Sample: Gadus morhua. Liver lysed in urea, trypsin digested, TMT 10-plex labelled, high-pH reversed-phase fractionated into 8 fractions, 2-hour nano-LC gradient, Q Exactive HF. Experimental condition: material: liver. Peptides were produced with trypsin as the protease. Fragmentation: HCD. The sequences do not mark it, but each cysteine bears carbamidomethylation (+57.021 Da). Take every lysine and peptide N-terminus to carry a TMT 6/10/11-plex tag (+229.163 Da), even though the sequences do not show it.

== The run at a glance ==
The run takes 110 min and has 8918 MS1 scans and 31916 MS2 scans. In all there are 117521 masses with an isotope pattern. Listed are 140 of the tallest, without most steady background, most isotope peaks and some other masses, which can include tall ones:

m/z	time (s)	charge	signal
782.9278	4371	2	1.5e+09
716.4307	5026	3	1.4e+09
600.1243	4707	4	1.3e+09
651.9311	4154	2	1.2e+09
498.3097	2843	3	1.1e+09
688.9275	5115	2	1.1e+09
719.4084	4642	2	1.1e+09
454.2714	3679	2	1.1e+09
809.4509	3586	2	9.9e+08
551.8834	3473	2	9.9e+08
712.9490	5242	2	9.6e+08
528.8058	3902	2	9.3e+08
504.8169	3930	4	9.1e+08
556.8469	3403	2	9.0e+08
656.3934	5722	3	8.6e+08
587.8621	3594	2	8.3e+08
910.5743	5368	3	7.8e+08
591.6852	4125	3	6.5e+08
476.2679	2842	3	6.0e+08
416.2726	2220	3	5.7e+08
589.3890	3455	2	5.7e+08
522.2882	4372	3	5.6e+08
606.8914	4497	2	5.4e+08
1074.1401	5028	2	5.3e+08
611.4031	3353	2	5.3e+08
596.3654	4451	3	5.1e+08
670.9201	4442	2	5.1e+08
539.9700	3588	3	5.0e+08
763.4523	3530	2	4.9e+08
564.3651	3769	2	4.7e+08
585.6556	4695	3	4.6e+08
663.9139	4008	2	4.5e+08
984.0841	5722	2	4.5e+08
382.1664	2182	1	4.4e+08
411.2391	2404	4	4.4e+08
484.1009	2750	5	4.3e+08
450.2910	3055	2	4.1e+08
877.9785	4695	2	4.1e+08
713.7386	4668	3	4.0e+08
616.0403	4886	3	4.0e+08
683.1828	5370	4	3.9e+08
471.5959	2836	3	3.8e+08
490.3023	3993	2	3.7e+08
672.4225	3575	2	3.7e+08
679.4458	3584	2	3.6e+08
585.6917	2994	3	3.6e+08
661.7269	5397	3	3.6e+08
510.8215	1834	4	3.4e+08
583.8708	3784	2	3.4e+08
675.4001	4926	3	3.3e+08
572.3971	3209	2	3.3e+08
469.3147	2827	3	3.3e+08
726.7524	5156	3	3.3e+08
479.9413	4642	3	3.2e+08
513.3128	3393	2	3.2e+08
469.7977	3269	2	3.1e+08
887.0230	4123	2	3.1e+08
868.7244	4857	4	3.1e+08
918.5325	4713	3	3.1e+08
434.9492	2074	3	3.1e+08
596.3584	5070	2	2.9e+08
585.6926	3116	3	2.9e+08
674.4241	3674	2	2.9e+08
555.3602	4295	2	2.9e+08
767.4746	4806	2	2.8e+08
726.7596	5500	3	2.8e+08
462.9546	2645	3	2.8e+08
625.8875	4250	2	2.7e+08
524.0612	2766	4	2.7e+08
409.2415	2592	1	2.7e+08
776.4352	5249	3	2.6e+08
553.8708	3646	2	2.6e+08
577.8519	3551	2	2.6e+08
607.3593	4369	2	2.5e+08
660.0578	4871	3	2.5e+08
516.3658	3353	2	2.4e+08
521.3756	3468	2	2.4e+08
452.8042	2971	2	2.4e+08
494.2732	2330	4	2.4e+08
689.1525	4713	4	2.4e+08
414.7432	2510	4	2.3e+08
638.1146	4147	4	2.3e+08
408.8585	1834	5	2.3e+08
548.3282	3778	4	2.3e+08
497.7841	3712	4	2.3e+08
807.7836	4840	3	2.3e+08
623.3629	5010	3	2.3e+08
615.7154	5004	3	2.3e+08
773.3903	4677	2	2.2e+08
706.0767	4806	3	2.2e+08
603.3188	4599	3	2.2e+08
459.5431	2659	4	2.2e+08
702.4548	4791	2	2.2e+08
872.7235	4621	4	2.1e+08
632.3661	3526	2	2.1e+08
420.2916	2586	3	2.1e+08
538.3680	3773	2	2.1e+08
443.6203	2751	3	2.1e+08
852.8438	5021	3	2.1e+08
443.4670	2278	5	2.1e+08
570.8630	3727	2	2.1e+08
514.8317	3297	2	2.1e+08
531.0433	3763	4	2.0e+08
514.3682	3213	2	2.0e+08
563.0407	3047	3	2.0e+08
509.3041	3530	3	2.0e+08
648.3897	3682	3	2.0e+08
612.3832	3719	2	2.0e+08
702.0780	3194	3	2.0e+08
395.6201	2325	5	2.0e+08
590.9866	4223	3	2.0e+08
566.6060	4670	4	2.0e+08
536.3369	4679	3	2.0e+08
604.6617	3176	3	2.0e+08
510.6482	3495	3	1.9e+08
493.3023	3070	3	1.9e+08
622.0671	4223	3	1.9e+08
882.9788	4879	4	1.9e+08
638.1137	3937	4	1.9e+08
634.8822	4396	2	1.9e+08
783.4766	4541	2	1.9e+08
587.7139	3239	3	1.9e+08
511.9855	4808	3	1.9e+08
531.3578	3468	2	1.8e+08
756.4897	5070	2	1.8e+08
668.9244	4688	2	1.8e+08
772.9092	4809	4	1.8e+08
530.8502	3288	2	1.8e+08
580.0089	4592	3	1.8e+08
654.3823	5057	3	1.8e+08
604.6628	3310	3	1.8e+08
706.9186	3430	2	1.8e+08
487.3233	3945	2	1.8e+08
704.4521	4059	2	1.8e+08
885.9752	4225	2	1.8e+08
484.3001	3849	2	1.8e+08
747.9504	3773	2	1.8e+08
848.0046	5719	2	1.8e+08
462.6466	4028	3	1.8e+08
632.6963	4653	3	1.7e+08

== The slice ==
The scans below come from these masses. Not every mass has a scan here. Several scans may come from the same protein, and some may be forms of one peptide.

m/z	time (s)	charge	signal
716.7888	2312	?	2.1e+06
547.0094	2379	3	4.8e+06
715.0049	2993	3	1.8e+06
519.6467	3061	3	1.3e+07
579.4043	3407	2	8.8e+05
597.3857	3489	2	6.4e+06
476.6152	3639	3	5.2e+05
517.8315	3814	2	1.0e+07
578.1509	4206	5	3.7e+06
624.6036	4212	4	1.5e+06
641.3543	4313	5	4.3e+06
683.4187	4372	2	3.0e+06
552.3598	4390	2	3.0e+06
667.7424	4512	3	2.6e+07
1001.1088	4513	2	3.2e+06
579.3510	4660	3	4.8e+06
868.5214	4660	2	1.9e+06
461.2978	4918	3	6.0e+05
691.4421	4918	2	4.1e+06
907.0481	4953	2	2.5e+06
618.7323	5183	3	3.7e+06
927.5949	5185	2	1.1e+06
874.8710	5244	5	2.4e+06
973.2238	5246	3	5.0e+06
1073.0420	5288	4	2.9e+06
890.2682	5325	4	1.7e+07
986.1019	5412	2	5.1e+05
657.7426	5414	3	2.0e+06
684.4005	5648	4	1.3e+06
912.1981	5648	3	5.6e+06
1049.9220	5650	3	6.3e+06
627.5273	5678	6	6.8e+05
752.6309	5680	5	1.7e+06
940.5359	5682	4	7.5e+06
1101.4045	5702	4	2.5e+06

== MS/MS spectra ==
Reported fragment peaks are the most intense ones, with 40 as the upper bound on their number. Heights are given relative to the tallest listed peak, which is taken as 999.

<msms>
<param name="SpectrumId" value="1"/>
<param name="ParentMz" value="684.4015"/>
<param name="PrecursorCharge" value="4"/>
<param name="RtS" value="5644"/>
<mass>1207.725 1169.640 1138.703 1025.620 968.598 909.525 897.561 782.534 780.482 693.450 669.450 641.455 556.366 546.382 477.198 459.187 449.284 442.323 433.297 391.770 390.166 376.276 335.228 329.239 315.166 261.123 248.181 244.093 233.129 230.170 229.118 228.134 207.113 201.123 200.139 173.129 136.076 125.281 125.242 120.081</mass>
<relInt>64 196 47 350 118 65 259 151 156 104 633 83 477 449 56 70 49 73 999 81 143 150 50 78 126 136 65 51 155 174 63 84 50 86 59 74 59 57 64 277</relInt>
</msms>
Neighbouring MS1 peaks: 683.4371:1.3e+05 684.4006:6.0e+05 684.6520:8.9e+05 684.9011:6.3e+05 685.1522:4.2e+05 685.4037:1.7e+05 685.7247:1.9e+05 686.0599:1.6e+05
Top candidate: VLNLIDAGISINLPYESFLGK [0.99]
Peak identities: Imm-F = 120.08 | Imm-Y = 136.08 | internal IS-CO = 173.13 | internal LN-CO = 200.14 | internal IS = 201.12 | internal LN = 228.13 | internal ID = 229.12 | tag ion = 230.17 | internal PY-CO = 233.13 | internal DAG = 244.09 | internal PY = 261.12 | internal SIN = 315.17 | b1 = 329.24 | y1 = 376.28 | internal PYE = 390.17 | y2 = 433.30 | b2 = 442.32 | internal PYES = 477.20 | y3 = 546.38 | b3 = 556.37 | a4 = 641.46 | b4 = 669.45 | y4 = 693.45 | y5 = 780.48 | b5 = 782.53 | b6 = 897.56 | y6 = 909.53 | b7 = 968.60 | b8 = 1025.62 | b9 = 1138.70 | y8 = 1169.64 | b10-H2O = 1207.73

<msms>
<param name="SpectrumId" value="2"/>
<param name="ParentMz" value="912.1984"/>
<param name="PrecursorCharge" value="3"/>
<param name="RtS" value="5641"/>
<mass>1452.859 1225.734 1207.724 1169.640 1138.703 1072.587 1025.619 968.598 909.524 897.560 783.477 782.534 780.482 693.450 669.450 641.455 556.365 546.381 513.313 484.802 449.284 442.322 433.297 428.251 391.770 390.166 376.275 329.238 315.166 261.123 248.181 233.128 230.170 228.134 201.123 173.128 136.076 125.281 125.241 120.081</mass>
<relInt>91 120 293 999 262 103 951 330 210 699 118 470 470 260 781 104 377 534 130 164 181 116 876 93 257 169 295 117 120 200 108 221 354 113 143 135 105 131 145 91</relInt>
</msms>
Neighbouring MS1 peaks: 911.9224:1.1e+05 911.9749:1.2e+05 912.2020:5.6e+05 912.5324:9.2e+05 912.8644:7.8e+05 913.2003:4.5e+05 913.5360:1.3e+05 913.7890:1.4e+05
The same neutral mass as scan 1, at another charge and at about the same time. Shared peaks include that scan's b9, y1, y2, y3, y4, y5, y6 and y8.
Top candidate: VLNLIDAGISINLPYESFLGK [0.99]
Peak identities: Imm-F = 120.08 | Imm-Y = 136.08 | internal IS-CO = 173.13 | internal IS = 201.12 | internal LN = 228.13 | tag ion = 230.17 | internal PY-CO = 233.13 | internal PY = 261.12 | internal SIN = 315.17 | b1 = 329.24 | y1 = 376.28 | internal PYE = 390.17 | internal ISIN = 428.25 | y2 = 433.30 | b2 = 442.32 | y3 = 546.38 | b3 = 556.37 | a4 = 641.46 | b4 = 669.45 | y4 = 693.45 | y5 = 780.48 | b5 = 782.53 | b6 = 897.56 | y6 = 909.52 | b7 = 968.60 | b8 = 1025.62 | y7 = 1072.59 | b9 = 1138.70 | y8 = 1169.64 | b10-H2O = 1207.72 | b10 = 1225.73 | b12 = 1452.86

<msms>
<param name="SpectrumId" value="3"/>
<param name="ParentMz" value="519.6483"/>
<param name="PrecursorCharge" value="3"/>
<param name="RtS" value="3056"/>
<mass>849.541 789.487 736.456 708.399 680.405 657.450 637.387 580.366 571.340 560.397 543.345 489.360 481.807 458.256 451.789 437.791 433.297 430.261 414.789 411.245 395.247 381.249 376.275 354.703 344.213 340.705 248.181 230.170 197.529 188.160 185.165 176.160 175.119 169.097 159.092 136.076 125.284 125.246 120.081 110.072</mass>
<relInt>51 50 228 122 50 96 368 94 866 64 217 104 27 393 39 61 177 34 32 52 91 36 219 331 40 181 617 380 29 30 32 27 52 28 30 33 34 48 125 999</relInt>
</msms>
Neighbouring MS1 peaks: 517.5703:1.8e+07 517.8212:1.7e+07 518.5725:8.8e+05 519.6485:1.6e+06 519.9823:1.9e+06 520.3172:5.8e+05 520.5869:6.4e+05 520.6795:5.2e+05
Top candidate: NNLHLVGFGK [0.99]
Peak identities: Imm-H = 110.07 | Imm-F = 120.08 | tag ion = 230.17 | b1 = 344.21 | b4(2+) = 354.70 | y1 = 376.28 | b5(2+) = 411.25 | a2 = 430.26 | y2 = 433.30 | b2 = 458.26 | a3 = 543.35 | b3 = 571.34 | y3 = 580.37 | y4 = 637.39 | a4 = 680.41 | b4 = 708.40 | y5 = 736.46 | y6 = 849.54

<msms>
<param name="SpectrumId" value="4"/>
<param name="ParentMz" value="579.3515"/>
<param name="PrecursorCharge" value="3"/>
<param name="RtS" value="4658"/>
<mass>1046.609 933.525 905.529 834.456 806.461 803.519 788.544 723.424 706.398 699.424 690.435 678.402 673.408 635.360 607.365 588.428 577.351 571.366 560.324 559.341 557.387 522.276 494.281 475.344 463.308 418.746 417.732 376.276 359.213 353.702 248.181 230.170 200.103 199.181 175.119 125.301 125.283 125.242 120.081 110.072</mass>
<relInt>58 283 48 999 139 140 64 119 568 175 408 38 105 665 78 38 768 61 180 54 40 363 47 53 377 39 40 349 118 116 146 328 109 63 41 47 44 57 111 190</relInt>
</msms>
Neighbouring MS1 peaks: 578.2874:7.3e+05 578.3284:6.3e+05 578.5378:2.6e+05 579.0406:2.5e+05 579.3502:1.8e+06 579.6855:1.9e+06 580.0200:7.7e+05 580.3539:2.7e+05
Top candidate: EYIAQVLLNSK [0.99]
Peak identities: internal AQ = 200.10 | tag ion = 230.17 | b1 = 359.21 | y1 = 376.28 | y2 = 463.31 | a2 = 494.28 | b2 = 522.28 | y3-H2O = 559.34 | y3-NH3 = 560.32 | y3 = 577.35 | a3 = 607.37 | b3 = 635.36 | y4-NH3 = 673.41 | a4 = 678.40 | y4 = 690.44 | b4 = 706.40 | y5 = 803.52 | a5 = 806.46 | b5 = 834.46 | a6 = 905.53 | b6 = 933.53 | b7 = 1046.61

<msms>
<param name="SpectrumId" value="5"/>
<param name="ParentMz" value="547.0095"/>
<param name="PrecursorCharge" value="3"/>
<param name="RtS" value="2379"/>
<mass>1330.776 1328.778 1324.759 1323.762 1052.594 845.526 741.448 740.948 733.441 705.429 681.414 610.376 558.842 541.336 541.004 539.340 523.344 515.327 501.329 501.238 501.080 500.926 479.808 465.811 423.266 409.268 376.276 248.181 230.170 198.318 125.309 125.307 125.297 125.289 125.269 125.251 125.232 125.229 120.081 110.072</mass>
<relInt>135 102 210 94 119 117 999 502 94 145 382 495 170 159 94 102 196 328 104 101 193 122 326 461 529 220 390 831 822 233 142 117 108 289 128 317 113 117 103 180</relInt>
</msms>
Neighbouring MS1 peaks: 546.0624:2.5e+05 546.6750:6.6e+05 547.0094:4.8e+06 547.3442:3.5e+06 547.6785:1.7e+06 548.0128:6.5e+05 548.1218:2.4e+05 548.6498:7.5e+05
Top candidate: KSGNLASFK [0.99]
Peak identities: Imm-F = 120.08 | tag ion = 230.17 | y1 = 376.28 | b4(2+) = 423.27 | b5(2+) = 479.81 | b6(2+) = 515.33 | y2 = 523.34 | p-H2O(3+) = 541.00 | p-NH3(3+) = 541.34 | b7(2+) = 558.84 | y3 = 610.38 | y4 = 681.41 | b4 = 845.53 | y8 = 1052.59

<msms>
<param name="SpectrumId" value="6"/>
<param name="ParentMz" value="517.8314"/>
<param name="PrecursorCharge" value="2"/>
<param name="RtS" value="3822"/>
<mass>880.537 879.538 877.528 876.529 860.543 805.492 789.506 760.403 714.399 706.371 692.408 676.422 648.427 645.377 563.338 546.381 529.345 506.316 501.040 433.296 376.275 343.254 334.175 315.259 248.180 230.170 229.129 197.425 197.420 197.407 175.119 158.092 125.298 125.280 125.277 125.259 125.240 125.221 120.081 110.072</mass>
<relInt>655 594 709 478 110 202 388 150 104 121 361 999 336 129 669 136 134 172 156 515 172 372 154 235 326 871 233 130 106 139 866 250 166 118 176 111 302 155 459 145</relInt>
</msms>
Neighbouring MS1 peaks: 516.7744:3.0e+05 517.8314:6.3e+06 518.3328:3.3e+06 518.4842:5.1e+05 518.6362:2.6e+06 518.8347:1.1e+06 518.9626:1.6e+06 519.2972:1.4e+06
Top candidate: LYGLLAR [0.95]; LYGLIAR [0.05]
Leucine and isoleucine cannot be told apart here.
Peak identities (first sequence): y1-NH3 = 158.09 | y1 = 175.12 | y2-NH3 = 229.13 | tag ion = 230.17 | a1 = 315.26 | internal YGL = 334.18 | b1 = 343.25 | b2 = 506.32 | y5 = 529.35 | b3 = 563.34 | a4 = 648.43 | b4 = 676.42 | y6 = 692.41 | b5 = 789.51 | b6 = 860.54

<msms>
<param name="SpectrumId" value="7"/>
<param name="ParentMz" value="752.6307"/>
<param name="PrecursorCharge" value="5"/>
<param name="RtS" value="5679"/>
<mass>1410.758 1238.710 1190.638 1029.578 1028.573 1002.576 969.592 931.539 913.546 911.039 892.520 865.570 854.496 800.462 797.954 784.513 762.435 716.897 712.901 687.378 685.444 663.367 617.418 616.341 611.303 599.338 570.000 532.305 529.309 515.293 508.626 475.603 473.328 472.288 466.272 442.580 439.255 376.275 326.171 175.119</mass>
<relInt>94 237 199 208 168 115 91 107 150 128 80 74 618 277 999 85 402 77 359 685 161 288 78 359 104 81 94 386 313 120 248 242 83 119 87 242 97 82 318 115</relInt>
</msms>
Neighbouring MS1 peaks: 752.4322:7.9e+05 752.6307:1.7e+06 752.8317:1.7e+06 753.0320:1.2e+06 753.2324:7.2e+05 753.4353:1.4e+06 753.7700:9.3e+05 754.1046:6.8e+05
Top candidate: GGGLAHVAHPAQVVALILSDVIGDPLDLIASGPTVR selected as M+1 [0.98]
Peak identities: y1 = 175.12 | internal DPL = 326.17 | internal PLDL = 439.26 | b12(3+) = 442.58 | y4 = 472.29 | b13(3+) = 475.60 | b14(3+) = 508.63 | b9(2+) = 515.29 | y5 = 529.31 | b15(3+) = 532.31 | b16(3+) = 570.00 | b11(2+) = 599.34 | y6 = 616.34 | b12(2+) = 663.37 | y7 = 687.38 | b13(2+) = 712.90 | b14(2+) = 762.44 | b15(2+) = 797.95 | y8 = 800.46 | b16(2+) = 854.50 | b8 = 892.52 | b17(2+) = 911.04 | y9 = 913.55 | b19-NH3(2+) = 1002.58 | y10 = 1028.57 | b9 = 1029.58 | y12 = 1238.71 | y14 = 1410.76

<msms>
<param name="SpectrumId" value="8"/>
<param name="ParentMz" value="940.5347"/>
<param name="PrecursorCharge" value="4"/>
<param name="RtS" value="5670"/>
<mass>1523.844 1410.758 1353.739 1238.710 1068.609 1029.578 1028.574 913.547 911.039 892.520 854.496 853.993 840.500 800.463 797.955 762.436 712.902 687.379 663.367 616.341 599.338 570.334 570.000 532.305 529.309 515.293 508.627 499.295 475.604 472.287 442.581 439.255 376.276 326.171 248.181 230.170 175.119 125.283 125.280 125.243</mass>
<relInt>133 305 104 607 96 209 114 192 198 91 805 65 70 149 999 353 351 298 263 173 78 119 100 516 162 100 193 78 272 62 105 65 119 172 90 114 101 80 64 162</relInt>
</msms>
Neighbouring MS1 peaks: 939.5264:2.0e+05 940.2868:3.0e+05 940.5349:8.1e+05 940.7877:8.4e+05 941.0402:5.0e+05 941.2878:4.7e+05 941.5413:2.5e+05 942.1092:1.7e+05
Top candidate: GGGLAHVAHPAQVVALILSDVIGDPLDLIASGPTVR selected as M+1 [0.99]
Peak identities: y1 = 175.12 | tag ion = 230.17 | internal DPL = 326.17 | internal PLDL = 439.26 | b12(3+) = 442.58 | y4 = 472.29 | b13(3+) = 475.60 | b14(3+) = 508.63 | b9(2+) = 515.29 | y5 = 529.31 | b15(3+) = 532.31 | b16(3+) = 570.00 | b16(3+) iso1 = 570.33 | b11(2+) = 599.34 | y6 = 616.34 | b12(2+) = 663.37 | y7 = 687.38 | b13(2+) = 712.90 | b14(2+) = 762.44 | b15(2+) = 797.96 | y8 = 800.46 | b16(2+) = 854.50 | b8 = 892.52 | b17(2+) = 911.04 | y9 = 913.55 | y10 = 1028.57 | b9 = 1029.58 | b20(2+) = 1068.61 | y12 = 1238.71 | y13 = 1353.74 | y14 = 1410.76

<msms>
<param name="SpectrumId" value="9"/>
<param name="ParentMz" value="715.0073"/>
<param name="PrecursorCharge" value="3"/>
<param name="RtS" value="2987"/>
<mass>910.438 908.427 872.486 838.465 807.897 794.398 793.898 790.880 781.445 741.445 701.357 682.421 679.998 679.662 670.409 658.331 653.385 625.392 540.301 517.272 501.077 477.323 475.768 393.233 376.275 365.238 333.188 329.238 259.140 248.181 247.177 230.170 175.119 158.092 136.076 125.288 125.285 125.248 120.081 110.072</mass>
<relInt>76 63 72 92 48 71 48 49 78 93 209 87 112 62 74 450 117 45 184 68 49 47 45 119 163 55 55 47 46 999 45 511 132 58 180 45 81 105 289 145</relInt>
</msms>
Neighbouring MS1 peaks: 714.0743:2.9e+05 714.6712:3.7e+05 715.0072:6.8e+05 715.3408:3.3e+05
Top candidate: no confident match

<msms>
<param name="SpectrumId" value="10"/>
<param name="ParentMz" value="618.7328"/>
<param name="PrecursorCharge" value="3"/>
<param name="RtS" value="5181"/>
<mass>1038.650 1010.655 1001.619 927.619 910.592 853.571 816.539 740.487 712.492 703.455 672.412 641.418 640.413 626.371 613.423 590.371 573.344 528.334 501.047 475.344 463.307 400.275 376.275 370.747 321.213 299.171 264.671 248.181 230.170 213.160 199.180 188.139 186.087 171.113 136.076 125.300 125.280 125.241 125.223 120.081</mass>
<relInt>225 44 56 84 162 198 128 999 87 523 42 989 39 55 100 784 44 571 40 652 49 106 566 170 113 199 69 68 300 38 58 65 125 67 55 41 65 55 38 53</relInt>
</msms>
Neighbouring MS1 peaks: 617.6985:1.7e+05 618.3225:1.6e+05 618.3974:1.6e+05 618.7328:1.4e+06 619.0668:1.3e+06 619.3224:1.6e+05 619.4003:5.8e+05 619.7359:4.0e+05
Top candidate: GIQLVLGQLIDVK [0.99]
Peak identities: internal LG = 171.11 | internal GQ = 186.09 | internal LV = 213.16 | tag ion = 230.17 | internal LGQ = 299.17 | y1 = 376.28 | b2 = 400.28 | y2 = 475.34 | b3 = 528.33 | y3-NH3 = 573.34 | y3 = 590.37 | a4 = 613.42 | b4 = 641.42 | y4 = 703.46 | a5 = 712.49 | b5 = 740.49 | y5 = 816.54 | b6 = 853.57 | b7 = 910.59 | y7 = 1001.62 | a8 = 1010.66 | b8 = 1038.65

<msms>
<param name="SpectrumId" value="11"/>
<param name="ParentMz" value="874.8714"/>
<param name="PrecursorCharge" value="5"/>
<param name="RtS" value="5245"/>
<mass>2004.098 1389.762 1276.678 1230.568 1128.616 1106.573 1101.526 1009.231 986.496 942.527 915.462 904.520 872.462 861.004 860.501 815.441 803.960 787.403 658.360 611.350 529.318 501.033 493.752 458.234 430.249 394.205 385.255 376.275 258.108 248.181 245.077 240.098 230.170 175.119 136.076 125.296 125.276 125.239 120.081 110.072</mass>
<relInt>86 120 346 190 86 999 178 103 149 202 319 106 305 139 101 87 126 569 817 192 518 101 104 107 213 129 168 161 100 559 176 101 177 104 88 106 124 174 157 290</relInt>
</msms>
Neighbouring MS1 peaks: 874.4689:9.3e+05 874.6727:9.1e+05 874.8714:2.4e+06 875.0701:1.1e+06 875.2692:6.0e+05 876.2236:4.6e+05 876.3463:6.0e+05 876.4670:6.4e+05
Top candidate: unidentified

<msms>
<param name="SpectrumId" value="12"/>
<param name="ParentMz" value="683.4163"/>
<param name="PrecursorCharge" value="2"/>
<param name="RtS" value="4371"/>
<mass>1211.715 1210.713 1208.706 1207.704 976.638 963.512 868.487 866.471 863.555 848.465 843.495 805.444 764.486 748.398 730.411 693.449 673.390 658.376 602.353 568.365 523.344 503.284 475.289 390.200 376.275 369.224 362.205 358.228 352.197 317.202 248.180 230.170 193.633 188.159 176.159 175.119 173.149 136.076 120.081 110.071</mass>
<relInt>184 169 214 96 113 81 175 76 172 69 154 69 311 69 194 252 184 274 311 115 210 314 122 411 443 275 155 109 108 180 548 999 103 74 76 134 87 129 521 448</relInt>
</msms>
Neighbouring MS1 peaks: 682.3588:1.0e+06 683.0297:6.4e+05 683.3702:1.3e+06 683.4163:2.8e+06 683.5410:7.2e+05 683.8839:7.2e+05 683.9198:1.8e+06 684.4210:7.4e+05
Top candidate: CLVAGLFK [0.90]
Peak identities: Imm-F = 120.08 | tag ion = 230.17 | a1 = 362.21 | y1 = 376.28 | b1 = 390.20 | a2 = 475.29 | b2 = 503.28 | y2 = 523.34 | b3 = 602.35 | b4 = 673.39 | y4 = 693.45 | b5 = 730.41 | y5 = 764.49 | b6 = 843.50 | y6 = 863.56 | y7 = 976.64

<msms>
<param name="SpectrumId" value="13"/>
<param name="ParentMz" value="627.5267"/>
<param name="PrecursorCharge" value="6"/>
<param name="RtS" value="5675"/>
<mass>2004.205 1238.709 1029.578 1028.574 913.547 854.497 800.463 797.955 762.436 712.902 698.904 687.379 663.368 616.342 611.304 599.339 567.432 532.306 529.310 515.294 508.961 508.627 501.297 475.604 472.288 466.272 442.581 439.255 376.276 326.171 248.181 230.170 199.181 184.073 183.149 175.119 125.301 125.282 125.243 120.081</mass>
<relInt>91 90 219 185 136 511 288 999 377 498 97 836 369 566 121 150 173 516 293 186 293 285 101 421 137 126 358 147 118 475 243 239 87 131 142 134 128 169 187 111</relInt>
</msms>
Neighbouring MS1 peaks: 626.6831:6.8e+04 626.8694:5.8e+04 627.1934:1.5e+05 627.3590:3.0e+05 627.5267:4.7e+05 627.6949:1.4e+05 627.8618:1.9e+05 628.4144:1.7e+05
Top candidate: GGGLAHVAHPAQVVALILSDVIGDPLDLIASGPTVR selected as M+2 [0.90]
Peak identities: y1 = 175.12 | tag ion = 230.17 | internal DPL = 326.17 | internal PLDL = 439.26 | b12(3+) = 442.58 | y4 = 472.29 | b13(3+) = 475.60 | b14(3+) = 508.63 | b14(3+) iso1 = 508.96 | b9(2+) = 515.29 | y5 = 529.31 | b15(3+) = 532.31 | b11(2+) = 599.34 | y6 = 616.34 | b12(2+) = 663.37 | y7 = 687.38 | b13(2+) = 712.90 | b14(2+) = 762.44 | b15(2+) = 797.96 | y8 = 800.46 | b16(2+) = 854.50 | y9 = 913.55 | y10 = 1028.57 | b9 = 1029.58 | y12 = 1238.71

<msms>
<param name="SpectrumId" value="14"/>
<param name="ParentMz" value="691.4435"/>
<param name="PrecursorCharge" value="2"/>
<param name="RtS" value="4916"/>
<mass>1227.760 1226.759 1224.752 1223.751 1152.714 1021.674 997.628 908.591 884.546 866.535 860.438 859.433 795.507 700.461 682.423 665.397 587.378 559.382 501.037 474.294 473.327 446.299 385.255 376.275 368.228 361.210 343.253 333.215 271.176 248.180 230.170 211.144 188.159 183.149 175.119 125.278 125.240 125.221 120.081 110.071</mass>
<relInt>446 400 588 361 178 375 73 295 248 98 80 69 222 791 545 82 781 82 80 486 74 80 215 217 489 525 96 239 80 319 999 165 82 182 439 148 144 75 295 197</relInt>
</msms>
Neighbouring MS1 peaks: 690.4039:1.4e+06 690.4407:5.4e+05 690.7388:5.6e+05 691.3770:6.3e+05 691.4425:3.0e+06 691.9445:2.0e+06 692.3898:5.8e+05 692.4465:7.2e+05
Top candidate: MLLLPSIPIR [0.99]
Peak identities: y1 = 175.12 | internal LP-CO = 183.15 | internal LP = 211.14 | tag ion = 230.17 | y2-NH3 = 271.18 | a1 = 333.22 | b1 = 361.21 | y3-NH3 = 368.23 | y3 = 385.26 | a2 = 446.30 | b2 = 474.29 | a3 = 559.38 | b3 = 587.38 | y6-NH3 = 665.40 | y6 = 682.42 | b4 = 700.46 | y7 = 795.51 | b6-H2O = 866.54 | b6 = 884.55 | y8 = 908.59 | b7 = 997.63 | y9 = 1021.67

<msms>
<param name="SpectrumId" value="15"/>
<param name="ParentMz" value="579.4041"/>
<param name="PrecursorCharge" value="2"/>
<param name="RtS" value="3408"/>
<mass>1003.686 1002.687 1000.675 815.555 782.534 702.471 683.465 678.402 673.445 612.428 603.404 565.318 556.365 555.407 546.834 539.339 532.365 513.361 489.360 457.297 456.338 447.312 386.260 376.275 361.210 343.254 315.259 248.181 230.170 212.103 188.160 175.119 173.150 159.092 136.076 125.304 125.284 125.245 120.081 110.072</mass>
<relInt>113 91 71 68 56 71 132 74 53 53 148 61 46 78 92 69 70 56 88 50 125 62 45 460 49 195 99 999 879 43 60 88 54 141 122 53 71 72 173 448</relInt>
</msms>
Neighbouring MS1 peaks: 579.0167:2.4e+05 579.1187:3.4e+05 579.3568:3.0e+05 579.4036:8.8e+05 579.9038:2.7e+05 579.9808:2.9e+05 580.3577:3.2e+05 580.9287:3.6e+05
Top candidate: LLVAGVK [0.99]
Peak identities: tag ion = 230.17 | a1 = 315.26 | b1 = 343.25 | y1 = 376.28 | b2 = 456.34 | y3 = 532.37 | b3 = 555.41 | y4 = 603.40 | b5 = 683.47 | y5 = 702.47 | b6 = 782.53 | y6 = 815.56

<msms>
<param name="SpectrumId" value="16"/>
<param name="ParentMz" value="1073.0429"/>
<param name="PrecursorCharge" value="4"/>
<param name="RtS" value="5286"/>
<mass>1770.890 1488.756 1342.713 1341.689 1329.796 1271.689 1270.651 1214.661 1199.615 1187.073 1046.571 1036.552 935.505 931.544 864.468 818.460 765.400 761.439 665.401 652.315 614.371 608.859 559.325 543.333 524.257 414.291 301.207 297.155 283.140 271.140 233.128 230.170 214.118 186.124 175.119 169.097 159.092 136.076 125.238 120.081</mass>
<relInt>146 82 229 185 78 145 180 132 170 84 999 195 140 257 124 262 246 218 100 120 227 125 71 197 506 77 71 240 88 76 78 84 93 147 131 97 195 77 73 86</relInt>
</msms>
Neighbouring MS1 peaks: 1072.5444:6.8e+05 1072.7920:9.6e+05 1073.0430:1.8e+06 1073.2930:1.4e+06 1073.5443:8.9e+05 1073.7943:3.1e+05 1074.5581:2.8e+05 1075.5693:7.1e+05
Top candidate: ALEAFGLDPAQWGVNVQPYSGSPANFAAYTAVLQPHDR selected as M+2 [0.90]; ALEAFGLDPAQWGVN(+0.98)VQPYSGSPANFAAYTAVLQPHDR selected as M+1 [0.05]
The 1 Da shift has two readings: isotope or deamidation.
Peak identities (first sequence): Imm-F = 120.08 | Imm-Y = 136.08 | Imm-W = 159.09 | internal PA = 169.10 | y1 = 175.12 | internal VN-CO = 186.12 | internal VN = 214.12 | tag ion = 230.17 | internal GVN = 271.14 | internal PAN = 283.14 | internal PAQ = 297.16 | b1 = 301.21 | b2 = 414.29 | y4 = 524.26 | b3 = 543.33 | b4 = 614.37 | y5 = 652.32 | b5 = 761.44 | y6 = 765.40 | b6 = 818.46 | y7 = 864.47 | b7 = 931.54 | y8 = 935.51 | y9 = 1036.55 | b8 = 1046.57 | y22-NH3(2+) = 1187.07 | y10 = 1199.62 | b10 = 1214.66 | y11 = 1270.65 | y12 = 1341.69 | b11 = 1342.71 | y13 = 1488.76 | y16 = 1770.89

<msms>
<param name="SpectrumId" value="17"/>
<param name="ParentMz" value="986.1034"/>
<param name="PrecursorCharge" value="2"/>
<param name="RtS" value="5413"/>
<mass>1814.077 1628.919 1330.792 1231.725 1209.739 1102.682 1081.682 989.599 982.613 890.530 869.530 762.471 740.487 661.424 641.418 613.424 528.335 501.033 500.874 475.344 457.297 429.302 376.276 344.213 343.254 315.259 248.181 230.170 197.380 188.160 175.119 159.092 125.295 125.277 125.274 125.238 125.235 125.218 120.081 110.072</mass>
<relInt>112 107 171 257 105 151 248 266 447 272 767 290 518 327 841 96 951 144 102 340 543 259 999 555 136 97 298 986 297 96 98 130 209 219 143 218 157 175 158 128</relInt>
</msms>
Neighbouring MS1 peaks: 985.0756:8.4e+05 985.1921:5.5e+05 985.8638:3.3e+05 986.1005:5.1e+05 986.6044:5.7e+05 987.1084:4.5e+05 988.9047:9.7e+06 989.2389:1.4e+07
Top candidate: NLALVEIVQTWVK [0.99]
Peak identities: Imm-W = 159.09 | tag ion = 230.17 | b1 = 344.21 | y1 = 376.28 | a2 = 429.30 | b2 = 457.30 | y2 = 475.34 | b3 = 528.34 | a4 = 613.42 | b4 = 641.42 | y3 = 661.42 | b5 = 740.49 | y4 = 762.47 | b6 = 869.53 | y5 = 890.53 | b7 = 982.61 | y6 = 989.60 | b8 = 1081.68 | y7 = 1102.68 | b9 = 1209.74 | y8 = 1231.73 | y9 = 1330.79

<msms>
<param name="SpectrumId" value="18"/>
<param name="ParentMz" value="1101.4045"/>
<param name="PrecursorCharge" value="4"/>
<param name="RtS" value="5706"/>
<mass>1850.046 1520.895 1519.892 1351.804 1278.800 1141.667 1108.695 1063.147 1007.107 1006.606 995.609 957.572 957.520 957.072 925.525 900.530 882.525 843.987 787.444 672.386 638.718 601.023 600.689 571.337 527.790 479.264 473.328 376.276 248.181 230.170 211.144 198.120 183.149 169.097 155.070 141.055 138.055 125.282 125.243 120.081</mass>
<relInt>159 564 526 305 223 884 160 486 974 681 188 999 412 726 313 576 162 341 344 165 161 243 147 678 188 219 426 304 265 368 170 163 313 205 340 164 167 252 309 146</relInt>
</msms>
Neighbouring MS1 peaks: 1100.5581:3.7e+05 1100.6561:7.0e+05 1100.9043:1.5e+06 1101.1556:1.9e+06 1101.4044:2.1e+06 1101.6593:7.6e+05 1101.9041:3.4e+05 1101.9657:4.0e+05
Top candidate: QLASELTEKDLLLVLISGGGSALLPAPIPPISLEEK selected as M+3 [0.90]
Peak identities: internal PA = 169.10 | internal LP-CO = 183.15 | internal LP = 211.14 | tag ion = 230.17 | y1 = 376.28 | y8(2+) = 571.34 | b10(2+) = 787.44 | b11(2+) = 843.99 | b12(2+) = 900.53 | b13(2+) = 957.07 | b13(2+) iso1 = 957.57 | b14(2+) = 1006.61 | b14(2+) iso1 = 1007.11 | b15(2+) = 1063.15 | y8 = 1141.67 | y10 = 1351.80 | y12 = 1519.89 | y12 iso1 = 1520.90

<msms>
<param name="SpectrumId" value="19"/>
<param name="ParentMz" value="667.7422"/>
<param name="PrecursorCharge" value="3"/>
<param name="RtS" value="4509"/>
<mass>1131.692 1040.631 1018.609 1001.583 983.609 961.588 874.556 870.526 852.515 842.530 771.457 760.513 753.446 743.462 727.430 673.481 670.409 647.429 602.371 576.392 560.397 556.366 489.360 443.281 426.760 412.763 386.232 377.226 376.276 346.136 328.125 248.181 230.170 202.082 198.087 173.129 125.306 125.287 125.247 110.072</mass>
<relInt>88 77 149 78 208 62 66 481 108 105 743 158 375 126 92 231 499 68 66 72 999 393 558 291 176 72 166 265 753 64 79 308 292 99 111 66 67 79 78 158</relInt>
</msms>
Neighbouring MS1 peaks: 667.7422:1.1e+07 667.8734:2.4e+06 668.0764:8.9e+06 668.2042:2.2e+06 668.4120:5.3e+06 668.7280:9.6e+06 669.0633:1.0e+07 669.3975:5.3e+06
Top candidate: GGVLNTVIGSNSIALK [0.99]
Peak identities: internal SN = 202.08 | tag ion = 230.17 | internal GSNS = 346.14 | y1 = 376.28 | b3 = 443.28 | y2 = 489.36 | b4 = 556.37 | y3 = 560.40 | b5 = 670.41 | y4 = 673.48 | a6 = 743.46 | b6-H2O = 753.45 | y5 = 760.51 | b6 = 771.46 | a7 = 842.53 | b7-H2O = 852.52 | b7 = 870.53 | y6 = 874.56 | y7 = 961.59 | b8 = 983.61 | y8-NH3 = 1001.58 | y8 = 1018.61 | b9 = 1040.63 | y9 = 1131.69

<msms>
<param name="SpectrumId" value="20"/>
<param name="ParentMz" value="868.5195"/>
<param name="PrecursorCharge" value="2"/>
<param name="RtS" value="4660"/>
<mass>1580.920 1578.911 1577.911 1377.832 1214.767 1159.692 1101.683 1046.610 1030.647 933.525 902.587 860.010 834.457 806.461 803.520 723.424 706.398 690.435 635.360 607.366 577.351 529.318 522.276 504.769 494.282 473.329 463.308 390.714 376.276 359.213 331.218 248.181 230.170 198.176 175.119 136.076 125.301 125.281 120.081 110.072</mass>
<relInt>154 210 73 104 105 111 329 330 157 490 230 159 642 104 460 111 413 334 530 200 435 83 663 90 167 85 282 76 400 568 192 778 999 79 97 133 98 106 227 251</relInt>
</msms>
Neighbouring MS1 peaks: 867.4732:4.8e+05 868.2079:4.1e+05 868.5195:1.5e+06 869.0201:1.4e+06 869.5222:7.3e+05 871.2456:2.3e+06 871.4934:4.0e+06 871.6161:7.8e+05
The same neutral mass as scan 4, in a different charge state and at about the same time. The peaks in common include that scan's b5, b6, b7, y1, y2, y3, y4 and y5.
Top candidate: EYIAQVLLNSK [0.99]
Peak identities: Imm-Y = 136.08 | tag ion = 230.17 | a1 = 331.22 | b1 = 359.21 | y1 = 376.28 | y2 = 463.31 | a2 = 494.28 | b2 = 522.28 | y3 = 577.35 | a3 = 607.37 | b3 = 635.36 | y4 = 690.44 | b4 = 706.40 | y5 = 803.52 | a5 = 806.46 | b5 = 834.46 | p-NH3(2+) = 860.01 | y6 = 902.59 | b6 = 933.53 | y7 = 1030.65 | b7 = 1046.61 | y8 = 1101.68 | b8 = 1159.69 | y9 = 1214.77 | y10 = 1377.83

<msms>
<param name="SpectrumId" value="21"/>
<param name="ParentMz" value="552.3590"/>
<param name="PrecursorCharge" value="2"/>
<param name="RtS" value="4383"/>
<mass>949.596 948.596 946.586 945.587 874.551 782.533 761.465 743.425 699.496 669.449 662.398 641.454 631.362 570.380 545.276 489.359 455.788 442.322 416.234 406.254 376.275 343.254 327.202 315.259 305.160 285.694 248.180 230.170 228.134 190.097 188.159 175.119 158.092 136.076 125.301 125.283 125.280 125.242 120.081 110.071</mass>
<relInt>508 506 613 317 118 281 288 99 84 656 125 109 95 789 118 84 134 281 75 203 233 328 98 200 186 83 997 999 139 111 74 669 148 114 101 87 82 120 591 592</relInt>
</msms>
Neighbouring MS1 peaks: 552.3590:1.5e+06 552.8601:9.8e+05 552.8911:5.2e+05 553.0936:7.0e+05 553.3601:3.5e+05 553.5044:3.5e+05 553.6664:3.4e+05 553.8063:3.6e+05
Top candidate: LVQVLFR [0.99]
Peak identities: Imm-F = 120.08 | y1-NH3 = 158.09 | y1 = 175.12 | tag ion = 230.17 | y2-NH3 = 305.16 | a1 = 315.26 | internal VQV = 327.20 | b1 = 343.25 | b2 = 442.32 | b3 = 570.38 | a4 = 641.45 | y5 = 662.40 | b4 = 669.45 | y6 = 761.47 | b5 = 782.53

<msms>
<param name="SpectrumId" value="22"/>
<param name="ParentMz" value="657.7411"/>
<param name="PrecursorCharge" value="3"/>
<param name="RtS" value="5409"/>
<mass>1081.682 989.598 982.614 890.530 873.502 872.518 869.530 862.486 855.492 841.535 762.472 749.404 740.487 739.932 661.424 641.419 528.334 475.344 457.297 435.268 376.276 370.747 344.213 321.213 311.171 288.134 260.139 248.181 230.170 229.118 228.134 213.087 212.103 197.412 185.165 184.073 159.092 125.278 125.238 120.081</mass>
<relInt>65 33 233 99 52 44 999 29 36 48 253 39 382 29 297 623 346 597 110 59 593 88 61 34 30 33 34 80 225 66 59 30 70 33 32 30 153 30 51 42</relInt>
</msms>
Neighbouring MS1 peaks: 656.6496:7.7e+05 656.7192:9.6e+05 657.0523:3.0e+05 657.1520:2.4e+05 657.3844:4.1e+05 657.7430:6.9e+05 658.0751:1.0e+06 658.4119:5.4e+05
Same neutral mass as scan 17, in a different charge state and at about the same time. The peaks in common include that scan's b7, b8, y1, y2, y3, y4, y5 and y6.
Top candidate: NLALVEIVQTWVK [0.99]
Peak identities: Imm-W = 159.09 | internal VQ = 228.13 | internal VE = 229.12 | tag ion = 230.17 | internal TW-CO = 260.14 | internal TW = 288.13 | b1 = 344.21 | y1 = 376.28 | b2 = 457.30 | y2 = 475.34 | b3 = 528.33 | b4 = 641.42 | y3 = 661.42 | b5 = 740.49 | y4 = 762.47 | a6 = 841.54 | b6 = 869.53 | y5-H2O = 872.52 | y5-NH3 = 873.50 | y5 = 890.53 | b7 = 982.61 | y6 = 989.60 | b8 = 1081.68

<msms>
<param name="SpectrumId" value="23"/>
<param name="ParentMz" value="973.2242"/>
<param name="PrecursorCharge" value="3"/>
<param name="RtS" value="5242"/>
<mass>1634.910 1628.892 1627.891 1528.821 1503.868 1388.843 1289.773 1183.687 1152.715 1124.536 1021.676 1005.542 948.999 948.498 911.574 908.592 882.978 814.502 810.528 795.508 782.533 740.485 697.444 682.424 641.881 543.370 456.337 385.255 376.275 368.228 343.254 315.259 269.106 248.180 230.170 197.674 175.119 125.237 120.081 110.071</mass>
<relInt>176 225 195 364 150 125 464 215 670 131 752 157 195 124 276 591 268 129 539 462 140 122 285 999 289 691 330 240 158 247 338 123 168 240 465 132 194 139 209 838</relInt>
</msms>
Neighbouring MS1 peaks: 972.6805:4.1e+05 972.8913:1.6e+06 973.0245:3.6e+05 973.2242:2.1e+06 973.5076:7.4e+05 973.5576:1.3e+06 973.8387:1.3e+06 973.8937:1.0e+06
Top candidate: LLSPGLTGTNVMDVHMLLLPSIPIR selected as M+1 [0.99]
Peak identities: Imm-H = 110.07 | y1 = 175.12 | tag ion = 230.17 | internal HM = 269.11 | a1 = 315.26 | b1 = 343.25 | y3-NH3 = 368.23 | y3 = 385.26 | b2 = 456.34 | b3 = 543.37 | y6 = 682.42 | b5 = 697.44 | a6 = 782.53 | y7 = 795.51 | b6 = 810.53 | b15(2+) = 882.98 | y8 = 908.59 | b7 = 911.57 | b16(2+) = 948.50 | b16(2+) iso1 = 949.00 | y9 = 1021.68 | y10 = 1152.72 | b10 = 1183.69 | y11 = 1289.77 | y12 = 1388.84 | y13 = 1503.87 | b13 = 1528.82 | b14 = 1627.89 | b14 iso1 = 1628.89 | y14 = 1634.91

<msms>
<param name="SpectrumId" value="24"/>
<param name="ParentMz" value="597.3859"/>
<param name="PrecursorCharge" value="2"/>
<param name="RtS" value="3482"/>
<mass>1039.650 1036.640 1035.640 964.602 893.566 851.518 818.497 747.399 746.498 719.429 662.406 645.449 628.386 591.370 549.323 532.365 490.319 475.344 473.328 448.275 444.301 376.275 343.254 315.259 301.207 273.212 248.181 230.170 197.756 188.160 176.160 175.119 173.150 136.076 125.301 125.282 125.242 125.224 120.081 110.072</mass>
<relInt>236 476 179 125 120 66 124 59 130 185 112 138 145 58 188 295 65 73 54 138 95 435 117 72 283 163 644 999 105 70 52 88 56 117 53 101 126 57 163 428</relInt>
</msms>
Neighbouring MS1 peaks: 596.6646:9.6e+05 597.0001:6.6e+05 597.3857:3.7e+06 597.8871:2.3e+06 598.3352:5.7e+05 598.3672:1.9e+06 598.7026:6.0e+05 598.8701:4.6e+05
Top candidate: LFLFLRR [0.30]; IFLFLRR [0.30]
Leucine and isoleucine cannot be told apart here.
Peak identities (first sequence): Imm-F = 120.08 | y1 = 175.12 | tag ion = 230.17 | a1 = 315.26 | b1 = 343.25 | y3 = 444.30 | b2 = 490.32 | y4 = 591.37 | y6 = 851.52

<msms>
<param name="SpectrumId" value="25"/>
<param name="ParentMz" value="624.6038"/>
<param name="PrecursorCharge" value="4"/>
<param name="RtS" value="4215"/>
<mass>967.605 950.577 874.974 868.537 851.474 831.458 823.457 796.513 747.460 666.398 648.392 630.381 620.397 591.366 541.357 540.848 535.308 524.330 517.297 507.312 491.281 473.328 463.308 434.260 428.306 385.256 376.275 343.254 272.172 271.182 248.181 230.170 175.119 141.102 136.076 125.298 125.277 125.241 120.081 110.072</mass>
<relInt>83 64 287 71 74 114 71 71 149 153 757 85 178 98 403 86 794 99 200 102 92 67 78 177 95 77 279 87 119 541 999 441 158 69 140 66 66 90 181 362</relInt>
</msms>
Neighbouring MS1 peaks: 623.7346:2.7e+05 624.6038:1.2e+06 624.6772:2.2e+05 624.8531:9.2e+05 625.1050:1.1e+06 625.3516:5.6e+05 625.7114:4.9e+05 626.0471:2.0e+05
Top candidate: GFTLVSGGTDNHLVLVDLRPR [0.99]
Peak identities: Imm-H = 110.07 | Imm-F = 120.08 | y1 = 175.12 | tag ion = 230.17 | y4(2+) = 271.18 | y2 = 272.17 | b2 = 434.26 | a3 = 507.31 | b3-H2O = 517.30 | y4-NH3 = 524.33 | b3 = 535.31 | y9(2+) = 540.85 | y4 = 541.36 | a4 = 620.40 | b4-H2O = 630.38 | b4 = 648.39 | y11(2+) = 666.40 | b5 = 747.46 | y15(2+) = 831.46 | y7 = 868.54 | y16(2+) = 874.97 | y8-NH3 = 950.58 | y8 = 967.61

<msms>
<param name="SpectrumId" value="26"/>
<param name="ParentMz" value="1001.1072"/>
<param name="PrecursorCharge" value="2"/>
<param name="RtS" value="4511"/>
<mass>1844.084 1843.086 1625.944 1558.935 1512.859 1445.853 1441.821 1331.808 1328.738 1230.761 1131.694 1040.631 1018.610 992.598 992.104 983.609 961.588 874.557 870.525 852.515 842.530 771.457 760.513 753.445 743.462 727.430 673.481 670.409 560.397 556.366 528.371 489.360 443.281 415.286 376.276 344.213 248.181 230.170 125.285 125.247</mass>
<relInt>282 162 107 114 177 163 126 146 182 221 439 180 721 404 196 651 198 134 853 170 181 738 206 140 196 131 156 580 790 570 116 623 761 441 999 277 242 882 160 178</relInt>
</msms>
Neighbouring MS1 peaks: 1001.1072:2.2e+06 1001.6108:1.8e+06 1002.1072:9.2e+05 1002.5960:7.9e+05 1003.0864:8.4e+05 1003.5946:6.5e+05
The same neutral mass as scan 19, in a different charge state and at about the same time. The peaks in common include that scan's y2, y3, y4, y5, y6, y7, y8 and y9.
Top candidate: GGVLNTVIGSNSIALK [0.99]
Peak identities: tag ion = 230.17 | b2 = 344.21 | y1 = 376.28 | a3 = 415.29 | b3 = 443.28 | y2 = 489.36 | a4 = 528.37 | b4 = 556.37 | y3 = 560.40 | b5 = 670.41 | y4 = 673.48 | a6 = 743.46 | b6-H2O = 753.45 | y5 = 760.51 | b6 = 771.46 | a7 = 842.53 | b7-H2O = 852.52 | b7 = 870.53 | y6 = 874.56 | y7 = 961.59 | b8 = 983.61 | p-H2O(2+) = 992.10 | p-NH3(2+) = 992.60 | y8 = 1018.61 | b9 = 1040.63 | y9 = 1131.69 | y10 = 1230.76 | b12 = 1328.74 | y11 = 1331.81 | b13 = 1441.82 | y12 = 1445.85 | b14 = 1512.86 | y13 = 1558.94 | b15 = 1625.94

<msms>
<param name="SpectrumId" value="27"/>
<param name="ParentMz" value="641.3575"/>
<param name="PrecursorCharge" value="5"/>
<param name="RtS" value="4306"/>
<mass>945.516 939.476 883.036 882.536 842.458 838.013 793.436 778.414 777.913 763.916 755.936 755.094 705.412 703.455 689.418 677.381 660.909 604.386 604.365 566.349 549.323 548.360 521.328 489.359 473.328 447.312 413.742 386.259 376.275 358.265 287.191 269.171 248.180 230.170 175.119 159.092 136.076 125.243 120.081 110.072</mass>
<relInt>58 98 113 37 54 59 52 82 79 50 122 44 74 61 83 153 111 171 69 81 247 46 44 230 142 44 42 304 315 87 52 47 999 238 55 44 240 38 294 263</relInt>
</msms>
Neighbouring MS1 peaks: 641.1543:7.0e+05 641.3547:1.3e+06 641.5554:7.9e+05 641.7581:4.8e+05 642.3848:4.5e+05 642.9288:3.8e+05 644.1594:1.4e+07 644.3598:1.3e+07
Top candidate: unassigned

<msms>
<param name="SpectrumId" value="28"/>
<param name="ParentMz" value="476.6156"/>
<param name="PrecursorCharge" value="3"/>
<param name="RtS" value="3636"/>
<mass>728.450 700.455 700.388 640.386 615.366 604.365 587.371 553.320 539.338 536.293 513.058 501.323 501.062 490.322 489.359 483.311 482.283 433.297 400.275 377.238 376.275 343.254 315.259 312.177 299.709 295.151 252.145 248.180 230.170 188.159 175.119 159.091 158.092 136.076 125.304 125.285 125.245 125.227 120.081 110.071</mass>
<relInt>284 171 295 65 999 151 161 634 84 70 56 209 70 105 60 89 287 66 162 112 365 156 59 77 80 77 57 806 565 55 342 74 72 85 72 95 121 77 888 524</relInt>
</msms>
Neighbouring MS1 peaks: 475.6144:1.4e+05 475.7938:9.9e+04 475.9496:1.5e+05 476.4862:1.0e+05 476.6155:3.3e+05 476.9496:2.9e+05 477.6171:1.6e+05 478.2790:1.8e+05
Top candidate: IGTNLFAGLHR [0.99]
Peak identities: Imm-H = 110.07 | Imm-F = 120.08 | y1-NH3 = 158.09 | y1 = 175.12 | tag ion = 230.17 | y2-NH3 = 295.15 | y2 = 312.18 | a1 = 315.26 | b1 = 343.25 | b2 = 400.28 | y4 = 482.28 | b3-H2O = 483.31 | b3 = 501.32 | y5-NH3 = 536.29 | y5 = 553.32 | a4 = 587.37 | b4 = 615.37 | y6 = 700.39 | a5 = 700.46 | b5 = 728.45

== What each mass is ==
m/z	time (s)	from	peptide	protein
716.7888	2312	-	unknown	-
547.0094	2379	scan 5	KSGNLASFK	glycine hydroxymethyltransferase (A0A8C4ZLY5)
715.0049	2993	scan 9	unknown	-
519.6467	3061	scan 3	NNLHLVGFGK	glyctk
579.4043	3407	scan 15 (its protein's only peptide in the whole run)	LLVAGVK	MVK (rests on one peptide)
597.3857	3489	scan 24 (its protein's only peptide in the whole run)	LFLFLRR (only a guess)	Cystic fibrosis transmembrane conductance regulator (A0A8C5AUU3), if the peptide is right (rests on one peptide)
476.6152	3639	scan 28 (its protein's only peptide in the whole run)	IGTNLFAGLHR	C3/C5 convertase (A0A8C5C0E0) (rests on one peptide)
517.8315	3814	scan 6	LYGLLAR	glyctk
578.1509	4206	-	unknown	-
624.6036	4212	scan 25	GFTLVSGGTDNHLVLVDLRPR	glycine hydroxymethyltransferase (A0A8C4ZLY5)
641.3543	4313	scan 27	unknown	-
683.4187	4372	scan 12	CLVAGLFK	acp6
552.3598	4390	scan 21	LVQVLFR	acp6
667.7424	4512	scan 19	GGVLNTVIGSNSIALK	glyctk
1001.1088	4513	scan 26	GGVLNTVIGSNSIALK	glyctk
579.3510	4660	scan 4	EYIAQVLLNSK	glycine hydroxymethyltransferase (A0A8C4ZLY5)
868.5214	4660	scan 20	EYIAQVLLNSK	glycine hydroxymethyltransferase (A0A8C4ZLY5)
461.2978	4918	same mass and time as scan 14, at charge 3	MLLLPSIPIR	glyctk
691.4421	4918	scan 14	MLLLPSIPIR	glyctk
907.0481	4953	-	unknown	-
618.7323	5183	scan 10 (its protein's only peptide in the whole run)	GIQLVLGQLIDVK	UFL1 (rests on one peptide)
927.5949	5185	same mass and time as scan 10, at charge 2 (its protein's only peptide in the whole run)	GIQLVLGQLIDVK	UFL1 (rests on one peptide)
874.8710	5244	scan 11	unknown	-
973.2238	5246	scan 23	LLSPGLTGTNVMDVHMLLLPSIPIR selected as M+1	glyctk
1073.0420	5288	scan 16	ALEAFGLDPAQWGVNVQPYSGSPANFAAYTAVLQPHDR selected as M+2	glycine hydroxymethyltransferase (A0A8C4ZLY5)
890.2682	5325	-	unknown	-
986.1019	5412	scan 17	NLALVEIVQTWVK	Cytosolic phospholipase A2 gamma-like (A0A8C5AR40)
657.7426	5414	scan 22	NLALVEIVQTWVK	Cytosolic phospholipase A2 gamma-like (A0A8C5AR40)
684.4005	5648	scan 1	VLNLIDAGISINLPYESFLGK	Cytosolic phospholipase A2 gamma-like (A0A8C5AR40)
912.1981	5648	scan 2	VLNLIDAGISINLPYESFLGK	Cytosolic phospholipase A2 gamma-like (A0A8C5AR40)
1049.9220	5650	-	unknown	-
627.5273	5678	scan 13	GGGLAHVAHPAQVVALILSDVIGDPLDLIASGPTVR selected as M+2	glyctk
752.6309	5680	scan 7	GGGLAHVAHPAQVVALILSDVIGDPLDLIASGPTVR selected as M+1	glyctk
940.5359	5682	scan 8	GGGLAHVAHPAQVVALILSDVIGDPLDLIASGPTVR selected as M+1	glyctk
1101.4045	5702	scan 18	QLASELTEKDLLLVLISGGGSALLPAPIPPISLEEK selected as M+3	glyctk

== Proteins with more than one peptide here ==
- Scans 1, 2, 17 and 22: 2 peptides of Cytosolic phospholipase A2 gamma-like (LOC115559597, A0A8C5AR40). These scans cover residues 369-381 and 431-451 of its 599 residues.
- Scans 3, 6, 7, 8, 13, 14, 18, 19, 23 and 26: 7 peptides of Glycerate kinase (glyctk, A0A8C5BN82). These scans cover residues 134-143, 215-250, 279-314, 361-376, 406-412 and 560-584 of its 599 residues.
- Scans 4, 5, 16, 20 and 25: 4 peptides of glycine hydroxymethyltransferase (A0A8C4ZLY5). These scans cover residues 127-164, 352-362, 372-392 and 464-472 of its 507 residues.
- Scans 12 and 21: 2 peptides of Acid phosphatase 6, lysophosphatidic (acp6, A0A8C5BUU7). These scans cover residues 126-132 and 249-256 of its 498 residues.